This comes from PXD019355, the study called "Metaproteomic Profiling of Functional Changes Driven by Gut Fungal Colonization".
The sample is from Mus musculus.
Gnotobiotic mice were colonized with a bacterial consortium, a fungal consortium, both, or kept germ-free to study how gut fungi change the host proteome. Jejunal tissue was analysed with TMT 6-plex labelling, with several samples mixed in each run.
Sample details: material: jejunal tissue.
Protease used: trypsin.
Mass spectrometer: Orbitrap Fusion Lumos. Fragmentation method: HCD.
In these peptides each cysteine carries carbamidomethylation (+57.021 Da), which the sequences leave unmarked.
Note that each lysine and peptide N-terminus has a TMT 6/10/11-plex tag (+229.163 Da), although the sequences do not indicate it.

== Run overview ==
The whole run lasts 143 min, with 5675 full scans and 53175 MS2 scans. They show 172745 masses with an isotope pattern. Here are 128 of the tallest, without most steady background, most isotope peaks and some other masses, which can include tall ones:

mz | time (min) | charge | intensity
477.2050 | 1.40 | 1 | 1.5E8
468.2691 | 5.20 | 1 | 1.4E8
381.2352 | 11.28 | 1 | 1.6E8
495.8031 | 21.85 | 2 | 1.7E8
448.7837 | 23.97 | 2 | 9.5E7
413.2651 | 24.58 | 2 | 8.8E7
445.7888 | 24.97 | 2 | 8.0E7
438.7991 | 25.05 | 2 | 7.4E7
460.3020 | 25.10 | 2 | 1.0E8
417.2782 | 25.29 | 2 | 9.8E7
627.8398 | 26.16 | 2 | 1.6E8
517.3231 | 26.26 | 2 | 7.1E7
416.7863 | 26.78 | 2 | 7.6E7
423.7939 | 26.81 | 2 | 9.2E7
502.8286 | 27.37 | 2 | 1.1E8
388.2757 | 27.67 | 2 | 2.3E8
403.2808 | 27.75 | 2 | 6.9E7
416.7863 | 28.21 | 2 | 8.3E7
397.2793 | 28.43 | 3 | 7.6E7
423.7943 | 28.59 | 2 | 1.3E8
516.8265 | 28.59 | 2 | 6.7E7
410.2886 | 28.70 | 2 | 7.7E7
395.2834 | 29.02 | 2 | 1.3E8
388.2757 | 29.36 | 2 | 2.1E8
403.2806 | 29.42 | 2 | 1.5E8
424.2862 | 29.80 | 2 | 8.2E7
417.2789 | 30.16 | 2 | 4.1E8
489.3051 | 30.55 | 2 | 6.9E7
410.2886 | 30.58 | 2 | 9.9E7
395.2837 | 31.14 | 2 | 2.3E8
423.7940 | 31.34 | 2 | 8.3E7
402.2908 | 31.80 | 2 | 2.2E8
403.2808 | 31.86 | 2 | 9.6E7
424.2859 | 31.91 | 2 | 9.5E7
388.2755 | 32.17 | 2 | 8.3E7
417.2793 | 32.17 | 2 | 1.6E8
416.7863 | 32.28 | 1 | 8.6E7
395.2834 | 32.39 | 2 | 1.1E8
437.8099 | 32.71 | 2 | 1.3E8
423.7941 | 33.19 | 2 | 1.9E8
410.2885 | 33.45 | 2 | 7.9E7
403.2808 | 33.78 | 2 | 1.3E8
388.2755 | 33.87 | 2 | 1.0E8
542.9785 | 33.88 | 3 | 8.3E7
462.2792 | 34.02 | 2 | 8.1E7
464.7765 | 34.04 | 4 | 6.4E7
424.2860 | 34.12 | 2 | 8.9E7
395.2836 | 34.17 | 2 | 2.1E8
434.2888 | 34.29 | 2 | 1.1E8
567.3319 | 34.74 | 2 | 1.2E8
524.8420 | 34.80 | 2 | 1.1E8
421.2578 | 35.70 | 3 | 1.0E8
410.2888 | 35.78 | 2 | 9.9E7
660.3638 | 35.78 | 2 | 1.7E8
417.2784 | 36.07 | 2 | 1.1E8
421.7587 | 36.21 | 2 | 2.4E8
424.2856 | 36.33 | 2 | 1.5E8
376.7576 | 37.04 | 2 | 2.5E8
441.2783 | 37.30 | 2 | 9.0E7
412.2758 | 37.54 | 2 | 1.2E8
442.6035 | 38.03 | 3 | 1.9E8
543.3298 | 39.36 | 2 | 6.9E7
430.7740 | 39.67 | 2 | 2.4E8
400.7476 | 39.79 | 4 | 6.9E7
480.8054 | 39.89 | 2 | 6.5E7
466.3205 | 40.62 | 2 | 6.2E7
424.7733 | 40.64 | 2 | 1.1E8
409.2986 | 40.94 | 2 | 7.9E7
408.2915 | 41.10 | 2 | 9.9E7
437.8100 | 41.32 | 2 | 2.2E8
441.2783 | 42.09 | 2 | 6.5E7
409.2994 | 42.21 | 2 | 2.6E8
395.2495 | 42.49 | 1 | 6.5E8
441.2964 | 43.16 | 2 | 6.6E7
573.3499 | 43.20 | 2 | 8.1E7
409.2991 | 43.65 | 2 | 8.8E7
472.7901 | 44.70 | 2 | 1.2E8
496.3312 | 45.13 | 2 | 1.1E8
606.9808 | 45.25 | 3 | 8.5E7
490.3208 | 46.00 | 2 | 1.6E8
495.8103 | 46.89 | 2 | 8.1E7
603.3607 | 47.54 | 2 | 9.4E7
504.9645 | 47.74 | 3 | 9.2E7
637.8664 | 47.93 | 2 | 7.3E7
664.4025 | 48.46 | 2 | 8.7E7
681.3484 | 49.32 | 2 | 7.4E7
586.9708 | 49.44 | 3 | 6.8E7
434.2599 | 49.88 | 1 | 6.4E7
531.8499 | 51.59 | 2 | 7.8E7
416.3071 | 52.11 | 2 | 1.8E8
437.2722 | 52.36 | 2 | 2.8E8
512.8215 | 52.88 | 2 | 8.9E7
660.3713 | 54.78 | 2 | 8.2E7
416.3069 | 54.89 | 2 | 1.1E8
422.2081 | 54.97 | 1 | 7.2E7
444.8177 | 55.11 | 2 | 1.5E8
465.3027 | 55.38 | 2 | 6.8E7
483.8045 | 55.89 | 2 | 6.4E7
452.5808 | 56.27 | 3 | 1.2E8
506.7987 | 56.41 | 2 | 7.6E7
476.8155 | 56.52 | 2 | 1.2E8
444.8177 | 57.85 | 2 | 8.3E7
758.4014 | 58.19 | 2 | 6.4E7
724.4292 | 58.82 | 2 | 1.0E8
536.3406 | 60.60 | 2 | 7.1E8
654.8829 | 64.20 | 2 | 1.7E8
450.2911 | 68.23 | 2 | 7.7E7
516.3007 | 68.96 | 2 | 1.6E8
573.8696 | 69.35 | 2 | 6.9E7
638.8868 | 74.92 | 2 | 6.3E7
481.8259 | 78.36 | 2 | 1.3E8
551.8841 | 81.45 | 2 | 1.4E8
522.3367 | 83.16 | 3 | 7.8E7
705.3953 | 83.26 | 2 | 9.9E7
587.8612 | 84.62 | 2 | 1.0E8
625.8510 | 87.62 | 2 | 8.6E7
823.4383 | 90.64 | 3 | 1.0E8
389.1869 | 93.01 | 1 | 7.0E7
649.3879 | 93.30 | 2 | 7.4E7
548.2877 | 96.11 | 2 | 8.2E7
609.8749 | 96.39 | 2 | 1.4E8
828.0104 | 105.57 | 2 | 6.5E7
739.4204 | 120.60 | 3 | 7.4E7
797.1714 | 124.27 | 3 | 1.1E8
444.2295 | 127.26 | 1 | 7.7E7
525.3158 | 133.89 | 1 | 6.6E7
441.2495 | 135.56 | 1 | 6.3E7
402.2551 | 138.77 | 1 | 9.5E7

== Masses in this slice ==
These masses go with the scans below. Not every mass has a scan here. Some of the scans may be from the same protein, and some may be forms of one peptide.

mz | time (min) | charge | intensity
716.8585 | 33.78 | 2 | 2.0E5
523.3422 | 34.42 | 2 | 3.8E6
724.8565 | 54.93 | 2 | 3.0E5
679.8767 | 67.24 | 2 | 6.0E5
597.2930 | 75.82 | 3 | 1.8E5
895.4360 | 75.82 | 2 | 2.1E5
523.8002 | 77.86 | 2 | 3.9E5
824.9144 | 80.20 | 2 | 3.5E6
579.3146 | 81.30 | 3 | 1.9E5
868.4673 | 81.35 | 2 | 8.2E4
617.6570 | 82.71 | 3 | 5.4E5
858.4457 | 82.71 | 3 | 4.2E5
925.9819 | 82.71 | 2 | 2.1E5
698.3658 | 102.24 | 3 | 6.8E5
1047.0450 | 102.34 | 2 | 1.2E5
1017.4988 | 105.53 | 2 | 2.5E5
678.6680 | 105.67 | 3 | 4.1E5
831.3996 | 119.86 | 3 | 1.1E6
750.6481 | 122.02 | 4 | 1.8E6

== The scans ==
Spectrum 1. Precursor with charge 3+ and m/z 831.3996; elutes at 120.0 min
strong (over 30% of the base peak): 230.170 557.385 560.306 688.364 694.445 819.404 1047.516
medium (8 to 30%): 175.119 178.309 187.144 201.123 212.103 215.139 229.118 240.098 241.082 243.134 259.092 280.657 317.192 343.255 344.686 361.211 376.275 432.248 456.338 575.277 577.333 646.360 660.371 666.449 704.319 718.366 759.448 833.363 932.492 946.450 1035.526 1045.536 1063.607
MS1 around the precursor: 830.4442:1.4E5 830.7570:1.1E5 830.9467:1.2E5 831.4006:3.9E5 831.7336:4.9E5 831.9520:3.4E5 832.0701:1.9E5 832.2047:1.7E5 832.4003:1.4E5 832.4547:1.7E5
Interpretation: MAQQMLDLEEQLEEEEAAR
Probability: 0.99
Source protein: Myosin-11 (Myh11, O08638)
Matched peaks: y1 175.119, LD-CO internal 201.123, LE-CO internal 215.139, LD internal 229.118, intact tag 230.170, EE-H2O internal 241.082, LE internal 243.134, EE internal 259.092, y3 317.192, b1 361.211, b2 432.248, b3 560.306, y5 575.277, a4 660.371, b4 688.364, y6 704.319, b5 819.404, y7 833.363, b6 932.492, y8 946.450, b7 1047.516

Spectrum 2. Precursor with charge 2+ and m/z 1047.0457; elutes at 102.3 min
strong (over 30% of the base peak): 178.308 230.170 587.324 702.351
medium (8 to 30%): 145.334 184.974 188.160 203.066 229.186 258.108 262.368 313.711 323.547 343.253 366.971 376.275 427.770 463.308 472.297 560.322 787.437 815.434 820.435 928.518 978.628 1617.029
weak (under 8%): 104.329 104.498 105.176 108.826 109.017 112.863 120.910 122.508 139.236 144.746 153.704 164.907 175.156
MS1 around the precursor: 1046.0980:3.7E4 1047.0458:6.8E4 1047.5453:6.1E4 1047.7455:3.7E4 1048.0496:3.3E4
Interpretation: LEDDILVMDDQNSK
Probability: 0.99
Source protein: Myosin-11 (Myh11, O08638)
Matched peaks: intact tag 230.170, b1 343.253, y1 376.275, y2 463.308, b2 472.297, y3-NH3 560.322, b3 587.324, b4 702.351, a5 787.437, b5 815.434, y5 820.435, b6 928.518

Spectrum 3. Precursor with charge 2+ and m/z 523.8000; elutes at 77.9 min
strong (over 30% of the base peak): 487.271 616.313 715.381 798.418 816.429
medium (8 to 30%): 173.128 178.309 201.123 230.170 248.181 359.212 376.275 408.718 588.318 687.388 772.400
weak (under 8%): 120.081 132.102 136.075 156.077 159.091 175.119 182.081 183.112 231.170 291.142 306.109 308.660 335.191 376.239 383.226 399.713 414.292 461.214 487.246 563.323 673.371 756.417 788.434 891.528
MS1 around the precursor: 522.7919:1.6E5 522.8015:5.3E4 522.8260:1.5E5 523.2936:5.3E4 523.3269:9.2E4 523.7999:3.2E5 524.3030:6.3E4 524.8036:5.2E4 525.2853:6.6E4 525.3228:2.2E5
Interpretation: EQEVTVL
Probability: 0.99
Source protein: Myosin-11 (Myh11, O08638)
Matched peaks: y1 132.102, VT-CO internal 173.128, VT-H2O internal 183.112, VT internal 201.123, intact tag 230.170, y2 231.170, b1 359.212, b2 487.271, a3 588.318, b3 616.313, a4 687.388, b4 715.381, a5 788.434, b5-H2O 798.418, b5 816.429

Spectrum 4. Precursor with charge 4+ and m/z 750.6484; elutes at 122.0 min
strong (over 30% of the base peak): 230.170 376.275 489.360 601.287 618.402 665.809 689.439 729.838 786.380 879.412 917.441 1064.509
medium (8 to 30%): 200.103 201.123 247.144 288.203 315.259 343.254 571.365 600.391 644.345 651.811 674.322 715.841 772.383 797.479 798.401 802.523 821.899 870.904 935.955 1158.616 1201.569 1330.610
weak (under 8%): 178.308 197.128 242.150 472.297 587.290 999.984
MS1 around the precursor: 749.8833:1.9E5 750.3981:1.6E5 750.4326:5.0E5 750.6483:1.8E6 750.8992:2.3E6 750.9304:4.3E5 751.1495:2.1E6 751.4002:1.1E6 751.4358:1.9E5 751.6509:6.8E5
Interpretation: LEGDASDFHEQIADLQAQIAELK
Probability: 0.99
Source protein: Myosin-11 (Myh11, O08638)
Matched peaks: QA internal 200.103, intact tag 230.170, QI internal 242.150, a1 315.259, b1 343.254, y1 376.275, b2 472.297, y2 489.360, y3-H2O 600.391, b9^2 601.287, y3 618.402, b4 644.345, b10^2 665.809, y4 689.439, b11^2 729.838, b12^2 786.380, y5 802.523, b13^2 821.899, b14-NH3^2 870.904, b14^2 879.412, b7 917.441, b15^2 935.955, b16^2 999.984, b8 1064.509, b9 1201.569, b10 1330.610

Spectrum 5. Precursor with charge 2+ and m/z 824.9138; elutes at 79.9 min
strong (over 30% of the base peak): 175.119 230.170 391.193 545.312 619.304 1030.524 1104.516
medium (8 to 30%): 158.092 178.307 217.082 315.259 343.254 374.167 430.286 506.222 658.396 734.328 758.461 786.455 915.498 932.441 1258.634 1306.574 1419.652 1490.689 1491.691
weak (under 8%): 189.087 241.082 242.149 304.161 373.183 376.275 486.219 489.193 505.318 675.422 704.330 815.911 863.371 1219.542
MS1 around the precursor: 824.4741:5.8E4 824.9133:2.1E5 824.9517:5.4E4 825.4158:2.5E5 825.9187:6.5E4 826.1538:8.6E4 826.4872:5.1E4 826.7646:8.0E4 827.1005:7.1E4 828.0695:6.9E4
Interpretation: ISDLQEDLDSER
Probability: 0.99
Source protein: Myosin-11 (Myh11, O08638)
Matched peaks: y1-NH3 158.092, y1 175.119, SE-CO internal 189.087, SE internal 217.082, intact tag 230.170, LQ internal 242.149, y2 304.161, a1 315.259, b1 343.254, y3-H2O 373.183, y3-NH3 374.167, y3 391.193, b2 430.286, DLQE internal 486.219, y4-NH3 489.193, y4 506.222, b3 545.312, y5 619.304, b4 658.396, y6 734.328, a5 758.461, b5 786.455, precursor-H2O^2 815.911, y7 863.371, b6 915.498, b7 1030.524, y9 1104.516, y10 1219.542, b9 1258.634, y11 1306.574

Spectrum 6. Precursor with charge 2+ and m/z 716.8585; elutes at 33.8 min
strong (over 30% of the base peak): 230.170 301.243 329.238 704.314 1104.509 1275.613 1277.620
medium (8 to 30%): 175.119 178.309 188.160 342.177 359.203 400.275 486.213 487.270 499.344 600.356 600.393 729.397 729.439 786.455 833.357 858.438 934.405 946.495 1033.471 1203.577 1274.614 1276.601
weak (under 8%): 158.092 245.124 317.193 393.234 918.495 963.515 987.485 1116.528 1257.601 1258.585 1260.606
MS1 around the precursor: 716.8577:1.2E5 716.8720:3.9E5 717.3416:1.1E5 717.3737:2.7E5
Relative to scan 1, this peptide measures about 1059.47 Da lighter. Shared peaks include that scan's y1, y3, y6 and y7.
Interpretation: EQLEEEEAAR
Probability: 0.99
Source protein: Myosin-11 (Myh11, O08638)
Matched peaks: y1-NH3 158.092, y1 175.119, intact tag 230.170, y3 317.193, b2 487.270, b3 600.356, y6 704.314, b4 729.397, y7 833.357, b5 858.438, b6 987.485, b7 1116.528, b9 1258.585

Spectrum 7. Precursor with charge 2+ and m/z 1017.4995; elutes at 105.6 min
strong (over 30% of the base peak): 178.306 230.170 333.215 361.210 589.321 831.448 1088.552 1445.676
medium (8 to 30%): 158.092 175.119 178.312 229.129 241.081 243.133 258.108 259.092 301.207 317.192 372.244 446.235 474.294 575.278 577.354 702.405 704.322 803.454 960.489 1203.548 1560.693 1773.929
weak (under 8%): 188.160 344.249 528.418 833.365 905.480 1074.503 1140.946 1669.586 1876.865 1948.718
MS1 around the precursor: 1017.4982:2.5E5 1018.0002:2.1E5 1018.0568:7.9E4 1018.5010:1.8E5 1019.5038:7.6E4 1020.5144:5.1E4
Against scan 1, this peptide measures about 458.19 Da lighter. The peaks in common include scan 1's b1, y1, y3, y5, y6 and y7. Moved by the same mass: scan 1's b6 to 474.294 (b2 here), b7 to 589.321 (b3 here).
Interpretation: MLDLEEQLEEEEAAR
Probability: 0.99
Source protein: Myosin-11 (Myh11, O08638)
Matched peaks: y1-NH3 158.092, y1 175.119, y2-NH3 229.129, intact tag 230.170, EE-H2O internal 241.081, LE internal 243.133, EQ internal 258.108, EE internal 259.092, y3 317.192, a1 333.215, b1 361.210, y4 446.235, b2 474.294, y5 575.278, b3 589.321, b4 702.405, y6 704.322, a5 803.454, b5 831.448, y7 833.365, b6 960.489, y9 1074.503, b7 1088.552, y10 1203.548, y12 1445.676, y13 1560.693

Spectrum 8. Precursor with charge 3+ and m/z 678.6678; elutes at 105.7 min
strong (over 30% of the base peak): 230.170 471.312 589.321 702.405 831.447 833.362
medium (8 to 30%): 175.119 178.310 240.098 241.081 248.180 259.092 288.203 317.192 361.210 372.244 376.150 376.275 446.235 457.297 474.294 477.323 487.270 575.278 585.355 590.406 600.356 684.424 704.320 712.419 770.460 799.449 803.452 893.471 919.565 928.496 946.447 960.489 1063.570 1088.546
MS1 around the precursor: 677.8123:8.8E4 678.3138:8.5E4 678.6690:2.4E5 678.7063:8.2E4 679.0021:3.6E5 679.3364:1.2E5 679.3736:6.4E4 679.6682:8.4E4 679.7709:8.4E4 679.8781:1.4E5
The same neutral mass as scan 7, in a different charge state and at about the same time. Shared peaks include that scan's b6, b7, y1, y3, y4, y5, y6 and y7.
Interpretation: MLDLEEQLEEEEAAR
Probability: 0.99
Source protein: Myosin-11 (Myh11, O08638)
Matched peaks: y1 175.119, intact tag 230.170, EE-H2O internal 241.081, EE internal 259.092, y3 317.192, b1 361.210, y4 446.235, b2 474.294, y5 575.278, b3 589.321, b4 702.405, y6 704.320, a5 803.452, b5 831.447, y7 833.362, y8 946.447, b6 960.489, b7 1088.546

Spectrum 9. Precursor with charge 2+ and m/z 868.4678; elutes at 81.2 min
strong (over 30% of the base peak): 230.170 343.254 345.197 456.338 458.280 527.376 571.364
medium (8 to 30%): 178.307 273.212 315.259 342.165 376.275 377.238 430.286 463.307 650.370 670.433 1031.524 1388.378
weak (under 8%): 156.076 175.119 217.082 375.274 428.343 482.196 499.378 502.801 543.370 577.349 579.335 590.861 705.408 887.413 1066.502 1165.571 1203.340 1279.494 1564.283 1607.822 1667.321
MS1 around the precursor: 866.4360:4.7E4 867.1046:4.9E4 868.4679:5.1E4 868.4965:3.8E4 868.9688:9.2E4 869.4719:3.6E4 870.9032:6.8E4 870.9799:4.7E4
Compared with scan 2, the neutral mass is about 357.16 Da lighter. The peaks in common include scan 2's y1 and y2. Moved by the same mass: that scan's b4 to 345.197 (b1 here), b5 to 458.280 (b2 here), b6 to 571.364 (b3 here).
Interpretation: DILVMDDQNSK
Probability: 0.99
Source protein: Myosin-11 (Myh11, O08638)
Matched peaks: intact tag 230.170, b1 345.197, y1 376.275, a2 430.286, b2 458.280, y2 463.307, a3 543.370, b3 571.364, y3 577.349, b4 670.433, y4 705.408, b7 1031.524, y7 1066.502, y8 1165.571

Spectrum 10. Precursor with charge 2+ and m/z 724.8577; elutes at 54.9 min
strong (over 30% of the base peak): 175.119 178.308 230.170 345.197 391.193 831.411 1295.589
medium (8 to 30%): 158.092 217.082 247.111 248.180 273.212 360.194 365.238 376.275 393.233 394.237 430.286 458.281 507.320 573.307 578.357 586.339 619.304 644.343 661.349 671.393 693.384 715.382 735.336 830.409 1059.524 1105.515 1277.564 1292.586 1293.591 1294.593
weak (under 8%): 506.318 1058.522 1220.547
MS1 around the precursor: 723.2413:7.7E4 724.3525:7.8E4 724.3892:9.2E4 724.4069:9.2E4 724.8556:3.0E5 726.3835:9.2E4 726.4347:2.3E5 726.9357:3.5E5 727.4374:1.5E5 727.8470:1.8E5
Relative to scan 5, this peptide measures about 200.11 Da lighter. Recurring here: scan 5's y1, y3 and y5. Moved by the same mass: scan 5's b3 to 345.197 (b1 here), b4 to 458.281 (b2 here), b5 to 586.339 (b3 here), b6 to 715.382 (b4 here), b7 to 830.409 (b5 here).
Interpretation: DLQEDLDSER
Probability: 0.99
Source protein: Myosin-11 (Myh11, O08638)
Matched peaks: y1-NH3 158.092, y1 175.119, intact tag 230.170, b1 345.197, y3 391.193, a2 430.286, b2 458.281, b3 586.339, y5 619.304, b4 715.382, b5 830.409, b7 1058.522

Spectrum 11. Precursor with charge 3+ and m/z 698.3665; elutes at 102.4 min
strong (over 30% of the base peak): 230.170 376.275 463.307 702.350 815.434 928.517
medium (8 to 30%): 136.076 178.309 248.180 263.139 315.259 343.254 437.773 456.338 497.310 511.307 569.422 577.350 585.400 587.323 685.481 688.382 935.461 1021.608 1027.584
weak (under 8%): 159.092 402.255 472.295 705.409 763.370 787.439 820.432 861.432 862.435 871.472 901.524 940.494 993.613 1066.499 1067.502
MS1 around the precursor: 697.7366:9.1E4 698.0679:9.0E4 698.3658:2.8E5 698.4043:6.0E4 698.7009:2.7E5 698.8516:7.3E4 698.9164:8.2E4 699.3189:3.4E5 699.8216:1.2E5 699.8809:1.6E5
Same neutral mass as scan 2, at another charge and at about the same time. Shared peaks include scan 2's b2, b3, b4, b5, b6, y1, y2 and y5.
Interpretation: LEDDILVMDDQNSK
Probability: 0.99
Source protein: Myosin-11 (Myh11, O08638)
Matched peaks: intact tag 230.170, a1 315.259, b1 343.254, y1 376.275, y2 463.307, b2 472.295, y3 577.350, b3 587.323, y4-NH3 688.382, b4 702.350, y4 705.409, a5 787.439, b5 815.434, y5 820.432, b6 928.517, y6 935.461, b7 1027.584, y7 1066.499, y7 iso1 1067.502

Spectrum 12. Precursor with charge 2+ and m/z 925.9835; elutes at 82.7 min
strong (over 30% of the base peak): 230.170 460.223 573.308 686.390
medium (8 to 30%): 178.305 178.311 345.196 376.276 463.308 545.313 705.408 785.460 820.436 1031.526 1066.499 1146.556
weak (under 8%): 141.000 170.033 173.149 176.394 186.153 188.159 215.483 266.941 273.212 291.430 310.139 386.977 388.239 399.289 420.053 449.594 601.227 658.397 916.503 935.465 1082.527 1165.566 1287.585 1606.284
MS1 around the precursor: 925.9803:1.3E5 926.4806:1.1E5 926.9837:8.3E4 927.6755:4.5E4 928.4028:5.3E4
Relative to scan 9, the neutral mass is about 115.03 Da heavier. Shared peaks include that scan's b1, y1, y2, y4, y7 and y8. Shifted by that mass: that scan's b2 to 573.308 (b3 here), b3 to 686.390 (b4 here), b4 to 785.460 (b5 here), b7 to 1146.556 (b8 here).
Interpretation: DDILVMDDQNSK
Probability: 0.99
Source protein: Myosin-11 (Myh11, O08638)
Matched peaks: intact tag 230.170, b1 345.196, y1 376.276, b2 460.223, y2 463.308, a3 545.313, b3 573.308, a4 658.397, b4 686.390, y4 705.408, b5 785.460, y5 820.436, b6 916.503, y6 935.465, b7 1031.526, y7 1066.499, b8 1146.556, y8 1165.566

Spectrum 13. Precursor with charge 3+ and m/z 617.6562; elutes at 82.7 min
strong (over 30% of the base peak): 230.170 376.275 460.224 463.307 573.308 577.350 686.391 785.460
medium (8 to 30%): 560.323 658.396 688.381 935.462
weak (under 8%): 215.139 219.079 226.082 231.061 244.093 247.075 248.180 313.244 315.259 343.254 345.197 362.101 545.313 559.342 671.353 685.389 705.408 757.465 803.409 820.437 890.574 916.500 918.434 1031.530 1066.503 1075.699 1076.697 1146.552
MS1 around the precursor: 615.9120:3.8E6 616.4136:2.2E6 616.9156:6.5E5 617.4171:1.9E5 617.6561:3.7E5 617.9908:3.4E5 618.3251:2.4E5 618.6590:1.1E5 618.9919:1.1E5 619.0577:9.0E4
The same neutral mass as scan 12, at another charge and at about the same time. The peaks in common include that scan's b7, b8, y1, y2, y4, y5, y6 and y7.
Interpretation: DDILVMDDQNSK
Probability: 0.99
Source protein: Myosin-11 (Myh11, O08638)
Matched peaks: MD-CO internal 219.079, intact tag 230.170, DD internal 231.061, DQ internal 244.093, MD internal 247.075, b1 345.197, MDD internal 362.101, y1 376.275, b2 460.224, y2 463.307, a3 545.313, y3-H2O 559.342, y3-NH3 560.323, b3 573.308, y3 577.350, a4 658.396, b4 686.391, y4-NH3 688.381, y4 705.408, a5 757.465, b5 785.460, y5-NH3 803.409, y5 820.437, b6 916.500, y6-NH3 918.434, y6 935.462, b7 1031.530, y7 1066.503, b8 1146.552

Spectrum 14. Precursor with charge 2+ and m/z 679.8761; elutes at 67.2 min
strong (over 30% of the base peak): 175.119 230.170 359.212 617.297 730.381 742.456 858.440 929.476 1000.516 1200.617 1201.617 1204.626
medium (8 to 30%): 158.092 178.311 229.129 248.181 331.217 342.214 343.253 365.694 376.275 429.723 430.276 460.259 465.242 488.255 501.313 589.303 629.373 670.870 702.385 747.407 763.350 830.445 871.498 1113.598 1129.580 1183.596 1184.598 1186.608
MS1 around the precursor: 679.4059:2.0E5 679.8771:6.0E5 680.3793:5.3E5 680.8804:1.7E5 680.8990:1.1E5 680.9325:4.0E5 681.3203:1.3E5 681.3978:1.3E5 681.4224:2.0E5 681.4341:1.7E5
Interpretation: EEELQAALAR
Probability: 0.99
Source protein: Myosin-11 (Myh11, O08638) (or a close relative)
Matched peaks: y1-NH3 158.092, y1 175.119, y2-NH3 229.129, intact tag 230.170, a1 331.217, y3-NH3 342.214, b1 359.212, y4 430.276, a2 460.259, b2 488.255, y5 501.313, a3 589.303, b3 617.297, y6 629.373, precursor-H2O^2 670.870, a4 702.385, b4 730.381, y7 742.456, a5 830.445, b5 858.440, y8 871.498, b6 929.476, b7 1000.516, b8 1113.598

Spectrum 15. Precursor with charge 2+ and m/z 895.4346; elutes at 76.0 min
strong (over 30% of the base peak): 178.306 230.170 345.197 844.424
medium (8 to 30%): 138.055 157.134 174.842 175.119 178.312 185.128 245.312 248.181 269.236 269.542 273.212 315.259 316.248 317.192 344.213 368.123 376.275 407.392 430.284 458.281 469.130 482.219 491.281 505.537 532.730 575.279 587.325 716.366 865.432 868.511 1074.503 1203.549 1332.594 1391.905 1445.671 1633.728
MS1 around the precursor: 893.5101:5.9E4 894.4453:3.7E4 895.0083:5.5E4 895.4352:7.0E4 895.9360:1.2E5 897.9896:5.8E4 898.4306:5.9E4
Against scan 8, the neutral mass is about 244.13 Da lighter. The peaks in common include that scan's y1, y3 and y5. Shifted by that mass: that scan's b3 to 345.197 (b1 here), b4 to 458.281 (b2 here), b5 to 587.325 (b3 here), b6 to 716.366 (b4 here), b7 to 844.424 (b5 here).
Interpretation: DLEEQLEEEEAAR
Probability: 0.99
Source protein: Myosin-11 (Myh11, O08638)
Matched peaks: y1 175.119, intact tag 230.170, y3 317.192, b1 345.197, a2 430.284, b2 458.281, y5 575.279, b3 587.325, b4 716.366, b5 844.424, y9 1074.503, y10 1203.549, y11 1332.594, y12 1445.671

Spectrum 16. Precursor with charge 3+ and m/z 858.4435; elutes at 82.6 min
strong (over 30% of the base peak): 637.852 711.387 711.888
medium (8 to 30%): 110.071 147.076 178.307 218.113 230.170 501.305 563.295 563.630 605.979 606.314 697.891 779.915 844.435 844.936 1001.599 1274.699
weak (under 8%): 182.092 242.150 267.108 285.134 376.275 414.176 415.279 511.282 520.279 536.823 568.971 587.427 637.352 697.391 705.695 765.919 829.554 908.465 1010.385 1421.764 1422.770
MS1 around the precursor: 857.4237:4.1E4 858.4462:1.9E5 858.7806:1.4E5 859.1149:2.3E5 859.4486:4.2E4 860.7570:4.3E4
Interpretation: KLEGDASDFHEQIADLQAQ
Probability: 0.99
Source protein: Myosin-11 (Myh11, O08638)
Matched peaks: Imm-H 110.071, y1 147.076, y2 218.113, intact tag 230.170, QI internal 242.150, HE internal 267.108, FH internal 285.134, FHE internal 414.176, b3^2 415.279, b5^2 501.305, b6^2 536.823, b1 587.427, b8^2 637.852, b9^2 711.387, b9^2 iso1 711.888, b10^2 779.915, b3 829.554, b11^2 844.435, b11^2 iso1 844.936, b12^2 908.465, b5 1001.599, b8 1274.699, b9 1421.764, b9 iso1 1422.770

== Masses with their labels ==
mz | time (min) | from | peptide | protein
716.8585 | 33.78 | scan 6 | EQLEEEEAAR | Myh11
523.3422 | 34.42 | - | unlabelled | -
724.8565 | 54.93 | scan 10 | DLQEDLDSER | Myh11
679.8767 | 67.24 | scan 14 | EEELQAALAR | Myh11 (or a close relative)
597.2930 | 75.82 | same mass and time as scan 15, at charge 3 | DLEEQLEEEEAAR | Myh11
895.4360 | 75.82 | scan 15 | DLEEQLEEEEAAR | Myh11
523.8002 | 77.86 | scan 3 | EQEVTVL | Myh11
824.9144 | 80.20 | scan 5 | ISDLQEDLDSER | Myh11
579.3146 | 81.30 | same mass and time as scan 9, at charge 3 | DILVMDDQNSK | Myh11
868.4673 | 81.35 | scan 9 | DILVMDDQNSK | Myh11
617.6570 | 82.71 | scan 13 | DDILVMDDQNSK | Myh11
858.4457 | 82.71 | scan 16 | KLEGDASDFHEQIADLQAQ | Myh11
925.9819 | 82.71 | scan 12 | DDILVMDDQNSK | Myh11
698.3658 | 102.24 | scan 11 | LEDDILVMDDQNSK | Myh11
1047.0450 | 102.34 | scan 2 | LEDDILVMDDQNSK | Myh11
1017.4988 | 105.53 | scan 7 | MLDLEEQLEEEEAAR | Myh11
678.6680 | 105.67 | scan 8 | MLDLEEQLEEEEAAR | Myh11
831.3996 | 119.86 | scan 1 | MAQQMLDLEEQLEEEEAAR | Myh11
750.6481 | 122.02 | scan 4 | LEGDASDFHEQIADLQAQIAELK | Myh11

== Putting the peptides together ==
- Scans 1, 2, 3, 4, 5, 6, 7, 8, 9, 10, 11, 12, 13, 14, 15 and 16: 13 peptides of Myosin-11 (Myh11, O08638). These scans cover residues 948-966, 983-996, 1059-1082, 1089-1098, 1120-1131 and 1173-1179 of its 1972 residues. 1 of the peptides could also come from a close relative.